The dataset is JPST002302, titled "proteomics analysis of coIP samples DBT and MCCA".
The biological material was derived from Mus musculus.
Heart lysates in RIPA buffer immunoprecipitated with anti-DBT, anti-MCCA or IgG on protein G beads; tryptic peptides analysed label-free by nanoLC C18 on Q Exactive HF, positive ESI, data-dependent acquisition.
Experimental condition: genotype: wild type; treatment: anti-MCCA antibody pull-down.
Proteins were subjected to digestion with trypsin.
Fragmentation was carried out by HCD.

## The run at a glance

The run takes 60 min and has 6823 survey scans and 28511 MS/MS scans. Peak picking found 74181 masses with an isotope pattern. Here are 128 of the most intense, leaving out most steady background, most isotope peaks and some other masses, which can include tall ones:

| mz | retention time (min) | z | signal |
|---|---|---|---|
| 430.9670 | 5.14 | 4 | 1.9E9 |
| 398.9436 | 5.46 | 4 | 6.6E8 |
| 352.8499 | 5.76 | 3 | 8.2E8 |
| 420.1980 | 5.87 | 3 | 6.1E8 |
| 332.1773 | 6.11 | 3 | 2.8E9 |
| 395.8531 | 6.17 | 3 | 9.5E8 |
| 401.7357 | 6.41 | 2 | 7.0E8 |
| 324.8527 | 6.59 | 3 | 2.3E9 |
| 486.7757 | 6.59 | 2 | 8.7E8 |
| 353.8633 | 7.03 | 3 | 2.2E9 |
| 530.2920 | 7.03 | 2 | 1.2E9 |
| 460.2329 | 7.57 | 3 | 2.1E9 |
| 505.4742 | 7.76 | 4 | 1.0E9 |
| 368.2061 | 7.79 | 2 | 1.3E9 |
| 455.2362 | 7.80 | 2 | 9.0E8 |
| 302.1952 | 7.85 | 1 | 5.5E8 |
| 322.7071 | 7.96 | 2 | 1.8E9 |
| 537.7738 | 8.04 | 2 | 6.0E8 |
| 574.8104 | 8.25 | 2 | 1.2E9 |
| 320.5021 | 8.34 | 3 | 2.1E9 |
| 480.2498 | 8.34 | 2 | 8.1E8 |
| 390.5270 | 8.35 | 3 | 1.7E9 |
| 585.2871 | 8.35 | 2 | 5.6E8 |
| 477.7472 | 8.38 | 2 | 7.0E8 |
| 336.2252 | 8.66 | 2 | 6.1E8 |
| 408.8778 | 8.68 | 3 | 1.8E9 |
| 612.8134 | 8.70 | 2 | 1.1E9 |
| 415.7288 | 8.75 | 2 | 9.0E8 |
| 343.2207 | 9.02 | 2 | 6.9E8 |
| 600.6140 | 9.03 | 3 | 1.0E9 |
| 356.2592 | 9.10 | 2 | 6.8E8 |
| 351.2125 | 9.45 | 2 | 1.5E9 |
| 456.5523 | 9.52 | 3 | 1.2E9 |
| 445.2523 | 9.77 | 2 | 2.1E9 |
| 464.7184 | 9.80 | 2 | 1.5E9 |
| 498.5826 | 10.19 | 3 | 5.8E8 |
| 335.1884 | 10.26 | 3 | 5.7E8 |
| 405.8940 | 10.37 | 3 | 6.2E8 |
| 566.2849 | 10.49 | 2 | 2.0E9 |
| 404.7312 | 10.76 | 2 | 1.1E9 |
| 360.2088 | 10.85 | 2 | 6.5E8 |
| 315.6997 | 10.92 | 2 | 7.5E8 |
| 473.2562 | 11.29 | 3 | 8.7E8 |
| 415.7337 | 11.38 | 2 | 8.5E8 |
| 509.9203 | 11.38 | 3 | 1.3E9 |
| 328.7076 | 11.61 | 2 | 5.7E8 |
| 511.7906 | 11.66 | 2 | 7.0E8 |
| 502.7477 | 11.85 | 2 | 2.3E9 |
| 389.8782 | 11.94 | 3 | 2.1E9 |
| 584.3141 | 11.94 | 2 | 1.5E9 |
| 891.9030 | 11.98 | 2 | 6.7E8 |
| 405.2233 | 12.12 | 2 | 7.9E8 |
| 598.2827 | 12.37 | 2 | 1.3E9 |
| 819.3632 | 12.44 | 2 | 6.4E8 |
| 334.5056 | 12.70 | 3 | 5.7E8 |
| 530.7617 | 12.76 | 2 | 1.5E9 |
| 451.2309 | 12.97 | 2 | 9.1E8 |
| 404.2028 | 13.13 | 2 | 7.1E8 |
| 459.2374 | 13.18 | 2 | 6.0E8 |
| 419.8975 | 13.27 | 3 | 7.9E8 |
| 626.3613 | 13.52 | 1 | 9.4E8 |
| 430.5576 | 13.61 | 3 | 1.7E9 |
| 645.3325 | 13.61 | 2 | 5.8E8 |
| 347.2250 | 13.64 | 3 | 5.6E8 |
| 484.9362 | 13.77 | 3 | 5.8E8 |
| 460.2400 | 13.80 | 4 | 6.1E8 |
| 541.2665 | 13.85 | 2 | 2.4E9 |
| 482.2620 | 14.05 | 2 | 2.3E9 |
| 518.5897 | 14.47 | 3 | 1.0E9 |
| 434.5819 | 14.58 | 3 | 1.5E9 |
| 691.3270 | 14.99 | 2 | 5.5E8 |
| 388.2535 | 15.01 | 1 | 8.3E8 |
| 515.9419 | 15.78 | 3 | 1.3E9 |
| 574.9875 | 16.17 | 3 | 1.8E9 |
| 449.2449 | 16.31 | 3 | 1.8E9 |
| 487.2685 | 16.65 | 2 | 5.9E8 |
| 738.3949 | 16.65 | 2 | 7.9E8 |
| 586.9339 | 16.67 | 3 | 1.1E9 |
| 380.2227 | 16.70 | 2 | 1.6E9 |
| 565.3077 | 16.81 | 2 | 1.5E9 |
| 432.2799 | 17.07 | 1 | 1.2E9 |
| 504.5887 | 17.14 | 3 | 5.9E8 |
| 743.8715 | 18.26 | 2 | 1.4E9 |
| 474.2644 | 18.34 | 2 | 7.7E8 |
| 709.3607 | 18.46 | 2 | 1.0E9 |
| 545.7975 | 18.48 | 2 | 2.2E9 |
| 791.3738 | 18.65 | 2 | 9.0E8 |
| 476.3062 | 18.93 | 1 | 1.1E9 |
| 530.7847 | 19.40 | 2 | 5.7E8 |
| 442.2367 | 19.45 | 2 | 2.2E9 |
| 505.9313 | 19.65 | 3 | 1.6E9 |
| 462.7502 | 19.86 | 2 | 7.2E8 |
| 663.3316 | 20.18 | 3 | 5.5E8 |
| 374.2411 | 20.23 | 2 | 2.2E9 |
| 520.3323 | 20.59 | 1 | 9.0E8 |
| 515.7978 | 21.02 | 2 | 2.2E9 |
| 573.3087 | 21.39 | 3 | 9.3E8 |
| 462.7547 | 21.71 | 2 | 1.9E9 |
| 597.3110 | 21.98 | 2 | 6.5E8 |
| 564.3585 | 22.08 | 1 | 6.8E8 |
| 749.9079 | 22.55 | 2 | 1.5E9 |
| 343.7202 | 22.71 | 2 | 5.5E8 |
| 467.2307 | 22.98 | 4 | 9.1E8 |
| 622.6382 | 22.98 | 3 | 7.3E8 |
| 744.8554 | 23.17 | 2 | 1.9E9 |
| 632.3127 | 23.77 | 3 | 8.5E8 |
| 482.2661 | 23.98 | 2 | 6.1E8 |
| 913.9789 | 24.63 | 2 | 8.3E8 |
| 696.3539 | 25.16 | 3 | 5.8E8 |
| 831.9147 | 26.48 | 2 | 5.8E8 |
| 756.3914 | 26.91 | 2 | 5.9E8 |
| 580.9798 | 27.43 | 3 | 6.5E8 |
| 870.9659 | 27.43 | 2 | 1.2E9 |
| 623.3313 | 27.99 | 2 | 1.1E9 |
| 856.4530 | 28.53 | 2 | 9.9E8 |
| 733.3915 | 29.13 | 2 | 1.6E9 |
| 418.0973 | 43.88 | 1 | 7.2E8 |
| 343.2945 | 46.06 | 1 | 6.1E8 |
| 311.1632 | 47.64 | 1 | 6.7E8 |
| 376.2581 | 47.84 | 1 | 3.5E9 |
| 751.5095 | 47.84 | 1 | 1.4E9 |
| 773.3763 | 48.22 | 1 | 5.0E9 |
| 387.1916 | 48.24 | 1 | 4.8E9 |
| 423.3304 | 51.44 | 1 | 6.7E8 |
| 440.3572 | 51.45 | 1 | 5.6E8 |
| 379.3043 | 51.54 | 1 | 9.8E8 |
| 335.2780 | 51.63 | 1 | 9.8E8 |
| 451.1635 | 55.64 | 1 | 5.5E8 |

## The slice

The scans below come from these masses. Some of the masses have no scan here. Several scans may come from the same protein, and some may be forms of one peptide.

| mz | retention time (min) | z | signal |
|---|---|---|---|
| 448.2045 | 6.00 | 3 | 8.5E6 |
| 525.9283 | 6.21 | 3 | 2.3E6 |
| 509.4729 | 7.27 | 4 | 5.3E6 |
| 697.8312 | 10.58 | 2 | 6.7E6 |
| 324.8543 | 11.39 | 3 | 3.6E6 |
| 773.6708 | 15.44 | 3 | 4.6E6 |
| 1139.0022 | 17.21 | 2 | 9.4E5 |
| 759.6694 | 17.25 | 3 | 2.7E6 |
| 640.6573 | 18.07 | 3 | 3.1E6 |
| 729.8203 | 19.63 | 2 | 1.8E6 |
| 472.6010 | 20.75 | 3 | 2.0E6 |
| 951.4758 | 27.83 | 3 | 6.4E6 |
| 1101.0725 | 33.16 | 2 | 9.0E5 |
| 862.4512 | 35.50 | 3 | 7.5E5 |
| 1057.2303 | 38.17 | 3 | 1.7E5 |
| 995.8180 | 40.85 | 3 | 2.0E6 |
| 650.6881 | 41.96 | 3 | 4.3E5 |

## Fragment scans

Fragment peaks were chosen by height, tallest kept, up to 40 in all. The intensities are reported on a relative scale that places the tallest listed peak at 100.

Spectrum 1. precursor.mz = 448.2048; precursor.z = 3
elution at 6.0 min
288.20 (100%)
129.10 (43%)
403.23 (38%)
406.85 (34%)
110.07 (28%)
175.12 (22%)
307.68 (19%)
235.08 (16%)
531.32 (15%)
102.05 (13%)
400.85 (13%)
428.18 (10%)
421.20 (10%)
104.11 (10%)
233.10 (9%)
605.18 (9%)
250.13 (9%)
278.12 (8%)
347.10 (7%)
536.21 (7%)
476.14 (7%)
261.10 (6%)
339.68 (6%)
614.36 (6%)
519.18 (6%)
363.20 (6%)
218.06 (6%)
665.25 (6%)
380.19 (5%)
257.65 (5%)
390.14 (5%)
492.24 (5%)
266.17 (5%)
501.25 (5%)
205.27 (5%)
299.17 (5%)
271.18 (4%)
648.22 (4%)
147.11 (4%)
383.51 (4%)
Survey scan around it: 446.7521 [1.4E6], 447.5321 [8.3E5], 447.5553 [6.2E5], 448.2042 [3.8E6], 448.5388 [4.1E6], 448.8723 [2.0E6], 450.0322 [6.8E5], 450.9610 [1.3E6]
Ion assignments: 175.12: y1 +R, 288.20: y2 +L, 403.23: y3 +D, 531.32: y4 +K, 266.17: y4++, 339.68: y5++ +M[Oxidation], 278.12: b2 +[Delta:H(2)C(2)]-NH, 536.21: b4 +EE, 665.25: b5 +E, 271.18: y2-NH3, 257.65: y4-NH3++, 614.36: y5-CH4SO, 307.68: y5-CH4SO++, 261.10: b2-NH3, 390.14: b3-NH3, 519.18: b4-NH3, 648.22: b5-NH3, 250.13: a2, 102.05: immonium E, 110.07: immonium H
Proposed peptides: {"[Delta:H(2)C(2)]-NHEEEM[Oxidation]KDLR": "90%"}

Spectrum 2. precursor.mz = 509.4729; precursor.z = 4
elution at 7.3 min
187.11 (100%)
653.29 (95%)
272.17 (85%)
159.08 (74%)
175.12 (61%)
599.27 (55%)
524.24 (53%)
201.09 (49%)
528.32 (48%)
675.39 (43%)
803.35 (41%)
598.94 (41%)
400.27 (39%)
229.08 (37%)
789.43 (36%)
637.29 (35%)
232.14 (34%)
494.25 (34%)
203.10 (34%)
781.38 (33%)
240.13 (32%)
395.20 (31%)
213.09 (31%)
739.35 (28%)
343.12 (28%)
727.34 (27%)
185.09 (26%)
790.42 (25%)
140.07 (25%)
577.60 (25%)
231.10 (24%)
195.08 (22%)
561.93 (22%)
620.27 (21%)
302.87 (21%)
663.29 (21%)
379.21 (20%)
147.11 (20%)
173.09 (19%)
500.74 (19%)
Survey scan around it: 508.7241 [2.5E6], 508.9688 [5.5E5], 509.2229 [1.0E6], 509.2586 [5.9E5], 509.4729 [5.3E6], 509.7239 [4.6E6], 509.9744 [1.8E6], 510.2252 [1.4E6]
Ion assignments: -
Proposed peptides: unassigned

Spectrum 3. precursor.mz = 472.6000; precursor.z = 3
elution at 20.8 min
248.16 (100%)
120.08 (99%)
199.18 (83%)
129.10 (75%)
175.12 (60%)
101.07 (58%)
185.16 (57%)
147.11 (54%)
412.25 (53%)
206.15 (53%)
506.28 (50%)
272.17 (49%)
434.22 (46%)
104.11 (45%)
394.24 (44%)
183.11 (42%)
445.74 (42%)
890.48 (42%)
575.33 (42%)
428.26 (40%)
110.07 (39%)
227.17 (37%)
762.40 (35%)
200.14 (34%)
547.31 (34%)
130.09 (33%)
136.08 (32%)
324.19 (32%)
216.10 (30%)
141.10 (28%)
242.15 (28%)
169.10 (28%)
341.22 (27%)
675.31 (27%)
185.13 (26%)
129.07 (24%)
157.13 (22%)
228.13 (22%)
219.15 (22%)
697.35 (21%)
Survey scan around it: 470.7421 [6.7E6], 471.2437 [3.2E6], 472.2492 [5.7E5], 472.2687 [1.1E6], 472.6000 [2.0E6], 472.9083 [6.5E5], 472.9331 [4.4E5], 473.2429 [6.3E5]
Ion assignments: 147.11: y1 +K, 248.16: y2 +T, 434.22: y4 +AD, 547.31: y5 +L, 762.40: y7 +SQ, 228.13: b2 +QV, 341.22: b3 +L, 412.25: b4 +A, 129.10: y1-H2O, 130.09: y1-NH3, 324.19: b3-NH3, 394.24: b4-H2O, 101.07: a1, 200.14: a2
Proposed peptides: {"QVLALQSQLADTK isolated at M+1": "90%"}

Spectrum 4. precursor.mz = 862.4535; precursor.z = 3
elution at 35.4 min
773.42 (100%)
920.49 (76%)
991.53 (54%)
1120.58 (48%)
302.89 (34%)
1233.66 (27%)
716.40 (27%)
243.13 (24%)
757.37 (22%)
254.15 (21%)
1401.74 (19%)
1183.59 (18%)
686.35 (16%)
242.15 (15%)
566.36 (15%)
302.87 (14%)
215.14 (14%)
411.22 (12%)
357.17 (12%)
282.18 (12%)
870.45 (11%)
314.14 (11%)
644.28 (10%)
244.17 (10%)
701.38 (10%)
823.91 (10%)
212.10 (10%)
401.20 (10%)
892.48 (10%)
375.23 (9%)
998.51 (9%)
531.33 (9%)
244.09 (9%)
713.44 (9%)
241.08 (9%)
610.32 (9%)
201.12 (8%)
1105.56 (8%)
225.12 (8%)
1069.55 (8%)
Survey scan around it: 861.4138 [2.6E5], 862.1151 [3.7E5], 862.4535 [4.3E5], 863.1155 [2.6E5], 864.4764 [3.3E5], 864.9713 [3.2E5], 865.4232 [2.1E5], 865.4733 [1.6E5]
Ion assignments: 375.23: y3 +TVR, 531.33: y4 +K[Formyl], 716.40: y6 +NA, 773.42: y7 +G, 920.49: y8 +F, 991.53: y9 +A, 1120.58: y10 +E, 1233.66: y11 +L, 401.20: b4, 644.28: b6 +DQ, 757.37: b7 +I, 870.45: b8 +I, 254.15: b3-H2O, 244.17: a3, 201.12: int(IS), 212.10: int(NP), 215.14: int(TL), 225.12: int(LE-H2O), 242.15: int(QI), 243.13: int(LE), 244.09: int(DQ), 357.17: int(DQI)
Proposed peptides: {"GTLEDQIISANPLLEAFGNAK[Formyl]TVR": "90%"}

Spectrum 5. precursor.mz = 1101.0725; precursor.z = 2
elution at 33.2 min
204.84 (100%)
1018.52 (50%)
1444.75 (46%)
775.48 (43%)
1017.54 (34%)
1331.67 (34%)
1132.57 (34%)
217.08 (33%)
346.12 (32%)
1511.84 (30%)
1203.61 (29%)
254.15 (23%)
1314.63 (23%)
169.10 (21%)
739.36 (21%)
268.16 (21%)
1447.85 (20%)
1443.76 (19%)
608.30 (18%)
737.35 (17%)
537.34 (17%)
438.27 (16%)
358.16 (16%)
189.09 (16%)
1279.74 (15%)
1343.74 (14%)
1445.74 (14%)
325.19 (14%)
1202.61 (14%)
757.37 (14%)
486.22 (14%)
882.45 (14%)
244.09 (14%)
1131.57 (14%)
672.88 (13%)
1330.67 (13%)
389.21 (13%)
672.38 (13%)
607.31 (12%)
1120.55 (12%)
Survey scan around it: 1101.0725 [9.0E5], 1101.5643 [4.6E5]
Ion assignments: 389.21: y4, 607.31: y6 +AF, 1017.54: y10, 1131.57: y11 +N, 1202.61: y12 +A, 1330.67: y13 +Q, 1443.76: y14 +I, 757.37: b7, 254.15: b3-H2O, 739.36: b7-H2O, 1203.61: y12 isotope, 1331.67: y13 isotope
Proposed peptides: {"GTLEDQIIQANPALEAFGNAK isolated at M+1": "90%"}

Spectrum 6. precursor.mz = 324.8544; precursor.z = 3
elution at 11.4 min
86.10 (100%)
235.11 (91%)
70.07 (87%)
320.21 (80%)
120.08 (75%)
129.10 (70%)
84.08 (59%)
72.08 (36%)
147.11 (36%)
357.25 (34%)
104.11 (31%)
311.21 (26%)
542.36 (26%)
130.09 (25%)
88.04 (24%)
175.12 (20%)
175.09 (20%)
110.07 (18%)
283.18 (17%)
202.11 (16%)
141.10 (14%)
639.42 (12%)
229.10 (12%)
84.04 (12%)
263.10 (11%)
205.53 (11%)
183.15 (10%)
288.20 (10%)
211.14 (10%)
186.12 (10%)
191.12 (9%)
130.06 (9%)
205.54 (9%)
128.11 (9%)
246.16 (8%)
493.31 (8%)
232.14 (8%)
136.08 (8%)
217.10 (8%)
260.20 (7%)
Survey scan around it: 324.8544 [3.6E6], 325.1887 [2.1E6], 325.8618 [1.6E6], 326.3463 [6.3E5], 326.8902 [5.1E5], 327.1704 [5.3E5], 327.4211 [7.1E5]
Ion assignments: 147.11: y1 +K, 260.20: y2 +L, 357.25: y3 +P, 542.36: y5 +GK, 639.42: y6 +P, 320.21: y6++, 263.10: b2 +DF, 129.10: y1-H2O, 130.09: y1-NH3, 88.04: a1, 235.11: a2, 183.15: int(PL-CO), 186.12: int(GK), 211.14: int(PL), 283.18: int(PGK), 493.31: int(PGKPL), 70.07: immonium P, 84.08: immonium K-NH3, 86.10: immonium L/I, 120.08: immonium F
Proposed peptides: {"DFAPGKPLK": "99%"}

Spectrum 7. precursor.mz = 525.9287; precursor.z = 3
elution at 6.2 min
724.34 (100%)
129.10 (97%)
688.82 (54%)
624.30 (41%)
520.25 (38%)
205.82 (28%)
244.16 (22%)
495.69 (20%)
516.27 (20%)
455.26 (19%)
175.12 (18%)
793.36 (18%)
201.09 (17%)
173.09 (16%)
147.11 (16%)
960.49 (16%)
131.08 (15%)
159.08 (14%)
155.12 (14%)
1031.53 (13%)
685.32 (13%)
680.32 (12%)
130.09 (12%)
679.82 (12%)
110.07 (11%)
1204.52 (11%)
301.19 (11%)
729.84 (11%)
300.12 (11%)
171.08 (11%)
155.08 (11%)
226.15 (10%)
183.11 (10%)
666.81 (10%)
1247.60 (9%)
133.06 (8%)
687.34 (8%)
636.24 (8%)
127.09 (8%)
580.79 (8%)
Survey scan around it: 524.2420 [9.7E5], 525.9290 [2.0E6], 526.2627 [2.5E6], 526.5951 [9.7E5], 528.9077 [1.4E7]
Ion assignments: 147.11: y1 +K, 244.16: y2 +P, 301.19: y3 +G, 455.26: y5 +PG, 960.49: y9, 1031.53: y10 +A, 516.27: y10++, 580.79: y11++ +E, 1247.60: y12 +S, 624.30: y12++, 688.82: y13++ +E, 724.34: y14++ +A, 666.81: b13++, 129.10: y1-H2O, 130.09: y1-NH3, 226.15: y2-H2O, 679.82: y13-H2O++, 183.11: b2-NH3, 520.25: prec-NH3+++, 127.09: int(PG-CO), 155.08: int(PG), 173.09: int(AE-CO), 201.09: int(AE), 680.32: y13-H2O++ isotope
Proposed peptides: {"KAESEAGERYPGGPK": "99%"}

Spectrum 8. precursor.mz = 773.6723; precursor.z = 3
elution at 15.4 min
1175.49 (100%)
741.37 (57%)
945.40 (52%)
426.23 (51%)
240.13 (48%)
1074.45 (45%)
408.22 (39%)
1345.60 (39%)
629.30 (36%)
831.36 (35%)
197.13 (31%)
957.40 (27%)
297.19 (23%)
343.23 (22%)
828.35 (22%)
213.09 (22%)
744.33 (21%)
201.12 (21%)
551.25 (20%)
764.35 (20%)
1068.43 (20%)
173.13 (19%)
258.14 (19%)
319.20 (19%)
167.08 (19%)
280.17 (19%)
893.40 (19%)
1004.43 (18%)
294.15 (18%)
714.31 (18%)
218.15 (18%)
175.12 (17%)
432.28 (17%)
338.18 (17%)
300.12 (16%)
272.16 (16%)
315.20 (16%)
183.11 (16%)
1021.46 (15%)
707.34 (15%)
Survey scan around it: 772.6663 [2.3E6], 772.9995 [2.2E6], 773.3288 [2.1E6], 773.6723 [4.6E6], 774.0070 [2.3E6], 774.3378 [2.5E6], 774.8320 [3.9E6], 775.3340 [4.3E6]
Ion assignments: 294.15: y2 +M[Oxidation]K, 551.25: y4 +EQ, 714.31: y5 +Y, 828.35: y6 +N, 957.40: y7 +E, 197.13: b2 +[Delta:H(2)C(2)]-LG, 426.23: b4 +TQ, 764.35: y6-CH4SO, 893.40: y7-CH4SO, 1021.46: y8-CH4SO, 1068.43: y8-NH3, 280.17: b3-H2O, 408.22: b4-H2O, 707.34: b7-H2O, 300.12: int(PDS)
Proposed peptides: {"[Delta:H(2)C(2)]-LGTQPDSASSTYQENYEQM[Oxidation]K": "40%"}

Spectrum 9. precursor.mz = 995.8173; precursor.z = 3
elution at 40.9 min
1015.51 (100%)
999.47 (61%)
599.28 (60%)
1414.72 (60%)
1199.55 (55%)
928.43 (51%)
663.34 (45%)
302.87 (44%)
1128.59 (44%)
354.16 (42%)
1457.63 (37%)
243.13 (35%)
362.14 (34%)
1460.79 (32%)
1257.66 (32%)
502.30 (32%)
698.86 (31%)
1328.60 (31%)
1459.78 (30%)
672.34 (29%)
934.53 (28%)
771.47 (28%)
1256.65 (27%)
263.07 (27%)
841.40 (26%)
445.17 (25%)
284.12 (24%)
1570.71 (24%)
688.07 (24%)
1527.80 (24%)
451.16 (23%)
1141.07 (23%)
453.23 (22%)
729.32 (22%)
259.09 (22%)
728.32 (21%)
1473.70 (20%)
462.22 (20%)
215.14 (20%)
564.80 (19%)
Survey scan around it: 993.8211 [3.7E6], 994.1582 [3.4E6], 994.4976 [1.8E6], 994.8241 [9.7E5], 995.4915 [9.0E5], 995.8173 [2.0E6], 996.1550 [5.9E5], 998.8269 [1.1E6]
Ion assignments: 502.30: y5, 771.47: y8 +GIV, 934.53: y9 +Y, 1459.78: y14, 1141.07: y21++, 263.07: b2 +M[Oxidation]D, 362.14: b3 +V, 445.17: b4-H2O, 1460.79: y14 isotope
Proposed peptides: {"M[Oxidation]DVTIEPSEEPLFPADELYGIVGANLK with a sodium ion in place of a proton (+21.982 Da); the site is not settled": "40%"}

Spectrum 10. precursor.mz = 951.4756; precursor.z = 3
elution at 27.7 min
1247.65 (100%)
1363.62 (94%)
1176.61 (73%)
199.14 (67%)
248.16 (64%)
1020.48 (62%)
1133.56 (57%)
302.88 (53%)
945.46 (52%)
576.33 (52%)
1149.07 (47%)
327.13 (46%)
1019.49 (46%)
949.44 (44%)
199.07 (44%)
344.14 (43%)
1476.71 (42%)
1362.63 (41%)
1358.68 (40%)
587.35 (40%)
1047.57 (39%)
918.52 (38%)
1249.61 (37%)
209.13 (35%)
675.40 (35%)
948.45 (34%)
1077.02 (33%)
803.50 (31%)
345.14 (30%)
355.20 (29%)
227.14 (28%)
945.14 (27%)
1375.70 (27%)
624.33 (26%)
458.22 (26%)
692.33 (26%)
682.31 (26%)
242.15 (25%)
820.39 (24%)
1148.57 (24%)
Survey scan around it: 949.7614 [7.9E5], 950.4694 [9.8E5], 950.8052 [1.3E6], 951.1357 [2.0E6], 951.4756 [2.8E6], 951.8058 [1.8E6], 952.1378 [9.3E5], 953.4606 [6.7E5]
Ion assignments: 248.16: y2 +TK, 576.33: y5 +NTL, 675.40: y6 +V, 803.50: y7 +K, 918.52: y8 +D, 1047.57: y9 +E, 1176.61: y10 +E, 1247.65: y11 +A, 624.33: y11++, 1375.70: y12 +Q, 1249.61: b11, 1358.68: y12-NH3
Proposed peptides: {"ALQEAHQQTLD[Methyl]DLQAEEDKVNTLTK": "10%", "ALQE[Methyl]AHQQTLDDLQAEEDKVNTLTK": "10%", "ALQEAHQQTLDD[Methyl]LQAEEDKVNTLTK": "5%"}
Positional isomers that this scan does not fully resolve.

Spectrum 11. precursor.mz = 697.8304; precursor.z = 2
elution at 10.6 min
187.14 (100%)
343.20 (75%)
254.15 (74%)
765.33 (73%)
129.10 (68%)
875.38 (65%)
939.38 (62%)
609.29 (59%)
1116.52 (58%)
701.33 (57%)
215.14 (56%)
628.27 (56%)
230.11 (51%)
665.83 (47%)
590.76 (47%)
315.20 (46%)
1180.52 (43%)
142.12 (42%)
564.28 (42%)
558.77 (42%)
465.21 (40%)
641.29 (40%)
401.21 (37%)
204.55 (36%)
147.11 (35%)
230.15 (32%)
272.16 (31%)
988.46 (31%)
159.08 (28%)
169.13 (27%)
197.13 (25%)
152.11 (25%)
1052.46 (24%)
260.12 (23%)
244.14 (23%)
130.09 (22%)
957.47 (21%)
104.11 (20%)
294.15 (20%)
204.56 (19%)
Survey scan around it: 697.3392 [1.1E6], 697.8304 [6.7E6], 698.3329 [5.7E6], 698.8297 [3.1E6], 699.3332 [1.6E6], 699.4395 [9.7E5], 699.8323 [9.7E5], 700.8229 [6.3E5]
Ion assignments: 147.11: y1 +K, 294.15: y2 +M[Oxidation], 465.21: y4 +GN, 628.27: y5 +Y, 765.33: y6 +H, 1052.46: y8 +VM[Carbamidomethyl], 1180.52: y10 +GA, 590.76: y10++, 641.29: y11++ +T, 215.14: b2 +LT, 272.16: b3 +G, 343.20: b4 +A, 129.10: y1-H2O, 130.09: y1-NH3, 230.15: y2-CH4SO, 401.21: y4-CH4SO, 564.28: y5-CH4SO, 701.33: y6-CH4SO, 988.46: y8-CH4SO, 1116.52: y10-CH4SO, 558.77: y10-CH4SO++, 609.29: y11-CH4SO++, 197.13: b2-H2O, 254.15: b3-H2O, 187.14: a2, 315.20: a4, 665.83: prec-CH4SO++, 159.08: int(TG), 230.11: int(TGA)
Proposed peptides: {"LTGAVM[Carbamidomethyl]HYGNM[Oxidation]K": "75%"}

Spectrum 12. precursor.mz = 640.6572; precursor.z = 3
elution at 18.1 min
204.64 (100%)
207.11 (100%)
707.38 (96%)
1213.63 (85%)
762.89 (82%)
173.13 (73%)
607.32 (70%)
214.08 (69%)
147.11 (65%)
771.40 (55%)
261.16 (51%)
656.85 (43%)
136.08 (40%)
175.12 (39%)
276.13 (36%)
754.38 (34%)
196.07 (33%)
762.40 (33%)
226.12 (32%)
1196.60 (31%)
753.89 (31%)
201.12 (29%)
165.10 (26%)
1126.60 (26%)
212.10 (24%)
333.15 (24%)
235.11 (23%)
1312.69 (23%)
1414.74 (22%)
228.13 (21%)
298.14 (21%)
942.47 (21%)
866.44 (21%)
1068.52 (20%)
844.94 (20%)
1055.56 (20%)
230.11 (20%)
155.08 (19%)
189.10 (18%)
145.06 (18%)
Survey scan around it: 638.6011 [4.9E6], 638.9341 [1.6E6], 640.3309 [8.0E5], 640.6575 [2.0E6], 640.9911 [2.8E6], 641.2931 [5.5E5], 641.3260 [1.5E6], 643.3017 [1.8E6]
Ion assignments: 147.11: y1 +K, 261.16: y2 +N, 942.47: y7, 1055.56: y8 +L, 1126.60: y9 +A, 1213.63: y10 +S, 607.32: y10++, 1312.69: y11 +V, 656.85: y11++, 707.38: y12++ +T, 771.40: y13++ +Q, 844.94: y14++ +F, 145.06: b2 +GS, 1196.60: y10-NH3, 762.40: y13-H2O++, 762.89: y13-NH3++, 214.08: b3-H2O, 173.13: int(TV-CO), 201.12: int(TV), 207.11: int(SF-CO), 212.10: int(QT-H2O), 228.13: int(NL), 230.11: int(QT), 235.11: int(SF), 276.13: int(FQ)
Proposed peptides: {"GSSFQTVSALFRENLNK, carrying a sodium ion in place of a proton (+21.982 Da) at an undetermined site": "90%"}

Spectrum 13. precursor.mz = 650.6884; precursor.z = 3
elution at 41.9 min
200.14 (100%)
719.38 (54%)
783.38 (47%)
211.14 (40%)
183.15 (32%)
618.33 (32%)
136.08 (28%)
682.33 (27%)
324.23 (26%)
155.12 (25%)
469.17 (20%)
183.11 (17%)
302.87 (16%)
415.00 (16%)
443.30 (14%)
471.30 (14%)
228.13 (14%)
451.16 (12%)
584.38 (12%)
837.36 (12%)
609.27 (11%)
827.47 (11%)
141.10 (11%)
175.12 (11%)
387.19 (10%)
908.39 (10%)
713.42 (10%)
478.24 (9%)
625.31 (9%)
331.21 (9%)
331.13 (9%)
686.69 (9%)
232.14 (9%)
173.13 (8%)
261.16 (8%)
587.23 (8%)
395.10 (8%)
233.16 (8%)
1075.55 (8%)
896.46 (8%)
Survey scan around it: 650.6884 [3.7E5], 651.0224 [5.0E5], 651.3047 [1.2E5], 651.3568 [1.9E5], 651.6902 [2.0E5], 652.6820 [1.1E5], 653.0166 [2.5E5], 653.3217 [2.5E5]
Ion assignments: 175.12: y1 +R, 232.14: y2 +G, 331.21: y3 +V, 478.24: y4 +M[Oxidation], 625.31: y5 +F, 682.33: y6 +G, 783.38: y7 +T, 896.46: y8 +I, 228.13: b2 +NI, 618.33: y6-CH4SO, 719.38: y7-CH4SO, 1075.55: y10-CH4SO, 200.14: a2, 324.23: int(IPL), 471.30: int(PLLF), 584.38: int(PLLFL), 713.42: int(PLLFLQ[Deamidated])
Proposed peptides: {"NIPLLFLQ[Deamidated]NITGFM[Oxidation]VGR": "50%", "NIPLLFLQN[Deamidated]ITGFM[Oxidation]VGR": "40%", "NIPLLFLQNITGFM[Oxidation]VGR isolated at M+1": "5%"}

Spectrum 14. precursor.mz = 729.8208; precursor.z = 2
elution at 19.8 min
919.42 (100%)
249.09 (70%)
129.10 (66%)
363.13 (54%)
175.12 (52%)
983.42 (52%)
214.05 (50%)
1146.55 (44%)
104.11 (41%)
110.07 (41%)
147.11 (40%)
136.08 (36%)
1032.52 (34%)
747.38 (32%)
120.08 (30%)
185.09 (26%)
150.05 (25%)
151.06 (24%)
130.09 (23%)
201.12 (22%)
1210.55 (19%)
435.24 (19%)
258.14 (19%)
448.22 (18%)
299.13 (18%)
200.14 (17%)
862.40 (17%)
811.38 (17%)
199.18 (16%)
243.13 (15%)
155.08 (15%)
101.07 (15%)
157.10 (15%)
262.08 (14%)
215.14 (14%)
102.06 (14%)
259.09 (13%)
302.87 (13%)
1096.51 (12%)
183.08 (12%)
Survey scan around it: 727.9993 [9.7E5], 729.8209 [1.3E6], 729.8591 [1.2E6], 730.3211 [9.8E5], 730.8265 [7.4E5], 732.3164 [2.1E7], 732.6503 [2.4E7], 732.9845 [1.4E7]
Ion assignments: 175.12: y1 +R, 435.24: y3 +IM[Oxidation], 811.38: y6 +FND, 983.42: y8 +GD, 1096.51: y9 +L, 1210.55: y10 +N, 249.09: b2 +TM[Oxidation], 363.13: b3 +N, 747.38: y6-CH4SO, 862.40: y7-CH4SO, 919.42: y8-CH4SO, 1146.55: y10-CH4SO, 185.09: b2-CH4SO, 299.13: b3-CH4SO, 120.08: immonium F
Proposed peptides: {"TM[Oxidation]NLGDFNDIM[Oxidation]R": "99%"}

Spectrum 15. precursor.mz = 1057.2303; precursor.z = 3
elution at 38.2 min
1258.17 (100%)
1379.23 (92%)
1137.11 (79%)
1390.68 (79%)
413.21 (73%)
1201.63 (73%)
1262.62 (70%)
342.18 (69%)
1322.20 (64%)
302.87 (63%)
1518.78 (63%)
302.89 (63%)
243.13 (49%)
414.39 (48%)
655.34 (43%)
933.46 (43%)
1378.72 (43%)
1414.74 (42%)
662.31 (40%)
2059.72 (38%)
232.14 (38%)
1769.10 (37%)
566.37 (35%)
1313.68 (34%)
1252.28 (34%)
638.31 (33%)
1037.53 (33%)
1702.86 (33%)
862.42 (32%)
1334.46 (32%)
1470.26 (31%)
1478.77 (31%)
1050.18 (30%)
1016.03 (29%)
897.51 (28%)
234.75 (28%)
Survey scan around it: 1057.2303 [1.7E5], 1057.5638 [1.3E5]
Ion assignments: 232.14: y2 +GR, 662.31: y6, 862.42: y8 +SL, 933.46: y9 +A, 1262.62: y12 +SLE, 1390.68: y13 +Q, 1518.78: y14 +K, 1702.86: y16 +AL, 1016.03: y19++ +SQL, 1137.11: y21++ +LQ[Deamidated], 1201.63: y22++ +E, 1258.17: y23++ +I, 1379.23: y25++ +LE, 1414.74: y26++ +A, 1478.77: y27++ +Q, 342.18: b3 +NVQ, 413.21: b4 +A, 655.34: b6 +LE, 1313.68: y24-H2O++, 1470.26: y27-NH3++, 638.31: b6-NH3, 243.13: int(LE)
Proposed peptides: {"NVQALEIELQ[Deamidated]SQLALKQSLEASLAETEGR": "70%", "NVQALEIELQSQLALKQSLEASLAETEGR isolated at M+1": "10%"}
The 1 Da shift has two readings: isotope or deamidation.

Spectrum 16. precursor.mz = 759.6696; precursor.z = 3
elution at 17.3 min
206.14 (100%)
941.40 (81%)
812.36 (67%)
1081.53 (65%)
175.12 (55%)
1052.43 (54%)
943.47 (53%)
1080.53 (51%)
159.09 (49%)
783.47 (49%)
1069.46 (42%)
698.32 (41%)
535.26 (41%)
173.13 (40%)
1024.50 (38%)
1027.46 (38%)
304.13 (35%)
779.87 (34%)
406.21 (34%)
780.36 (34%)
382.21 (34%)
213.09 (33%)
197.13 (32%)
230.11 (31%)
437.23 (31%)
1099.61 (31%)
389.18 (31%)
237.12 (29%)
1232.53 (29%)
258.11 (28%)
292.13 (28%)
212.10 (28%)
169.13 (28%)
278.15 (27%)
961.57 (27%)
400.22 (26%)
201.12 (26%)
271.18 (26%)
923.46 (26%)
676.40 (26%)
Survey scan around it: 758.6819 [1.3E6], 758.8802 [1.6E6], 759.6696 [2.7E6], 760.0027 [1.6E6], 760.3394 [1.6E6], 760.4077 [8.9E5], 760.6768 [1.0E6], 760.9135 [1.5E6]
Ion assignments: 278.15: y2 +MK, 406.21: y3 +Q, 535.26: y4 +E, 698.32: y5 +Y, 812.36: y6 +N, 941.40: y7 +E, 1069.46: y8 +Q, 1232.53: y9 +Y, 400.22: b4, 389.18: y3-NH3, 1052.43: y8-NH3, 382.21: b4-H2O, 1027.46: b11-H2O
Proposed peptides: {"LGTQPDSASSTYQENYEQMK": "90%"}

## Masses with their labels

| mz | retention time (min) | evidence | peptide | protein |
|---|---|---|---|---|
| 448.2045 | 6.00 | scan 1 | [Delta:H(2)C(2)]-NHEEEM[Oxidation]KDLR | KRT10 of Homo sapiens (or a close relative), a contaminant |
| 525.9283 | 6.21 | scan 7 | KAESEAGERYPGGPK | Sorbs1 |
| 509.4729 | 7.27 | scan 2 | unknown | - |
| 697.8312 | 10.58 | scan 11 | LTGAVM[Carbamidomethyl]HYGNM[Oxidation]K (uncertain) | Myh1 (or a close relative), if the peptide is right |
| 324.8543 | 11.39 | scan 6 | DFAPGKPLK | Aco2 |
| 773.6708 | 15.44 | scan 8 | [Delta:H(2)C(2)]-LGTQPDSASSTYQENYEQM[Oxidation]K (only a guess) | Mccc2, if the peptide is right |
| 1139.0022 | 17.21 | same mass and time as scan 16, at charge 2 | LGTQPDSASSTYQENYEQMK | Mccc2 |
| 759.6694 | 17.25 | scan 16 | LGTQPDSASSTYQENYEQMK | Mccc2 |
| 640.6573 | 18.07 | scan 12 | GSSFQTVSALFRENLNK and a sodium ion in place of a proton (+21.982 Da), position not fixed by the fragments | Myh1 (or a close relative) |
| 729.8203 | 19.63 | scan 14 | TM[Oxidation]NLGDFNDIM[Oxidation]R | Tnrc6b |
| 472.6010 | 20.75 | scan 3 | QVLALQSQLADTK isolated at M+1 | Myh10 |
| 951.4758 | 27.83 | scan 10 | ALQEAHQQTLD[Methyl]DLQAEEDKVNTLTK (only a guess) | Myh1 (or a close relative), if the peptide is right |
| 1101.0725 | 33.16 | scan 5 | GTLEDQIIQANPALEAFGNAK isolated at M+1 | Myh6 (or a close relative) |
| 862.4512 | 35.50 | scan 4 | GTLEDQIISANPLLEAFGNAK[Formyl]TVR | Myh1 (or a close relative) |
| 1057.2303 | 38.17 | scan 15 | NVQALEIELQ[Deamidated]SQLALKQSLEASLAETEGR (uncertain) | KRT10 of Homo sapiens (or a close relative), a contaminant |
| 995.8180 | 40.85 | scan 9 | M[Oxidation]DVTIEPSEEPLFPADELYGIVGANLK and a sodium ion in place of a proton (+21.982 Da), position not fixed by the fragments (only a guess) | Mccc2, if the peptide is right |
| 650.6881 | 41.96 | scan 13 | NIPLLFLQ[Deamidated]NITGFM[Oxidation]VGR (modification uncertain) | Mccc2 |

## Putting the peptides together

- Scans 1 and 15: 2 peptides of Keratin, type I cytoskeletal 10 (KRT10, P13645, Homo sapiens), a common contaminant. These scans cover residues 286-295 and 371-399 of its 584 residues.
- Scans 4 and 12: 2 peptides of Myosin-1 (Myh1, Q5SX40). These scans cover residues 217-240 and 648-664 of its 1942 residues. Each could also come from a close relative. Scans 10 and 11 may belong here too.
- Scans 13 and 16: 2 peptides of Methylcrotonoyl-CoA carboxylase beta chain, mitochondrial (Mccc2, Q3ULD5). These scans cover residues 31-50 and 395-411 of its 563 residues. Scans 8 and 9 may belong here too.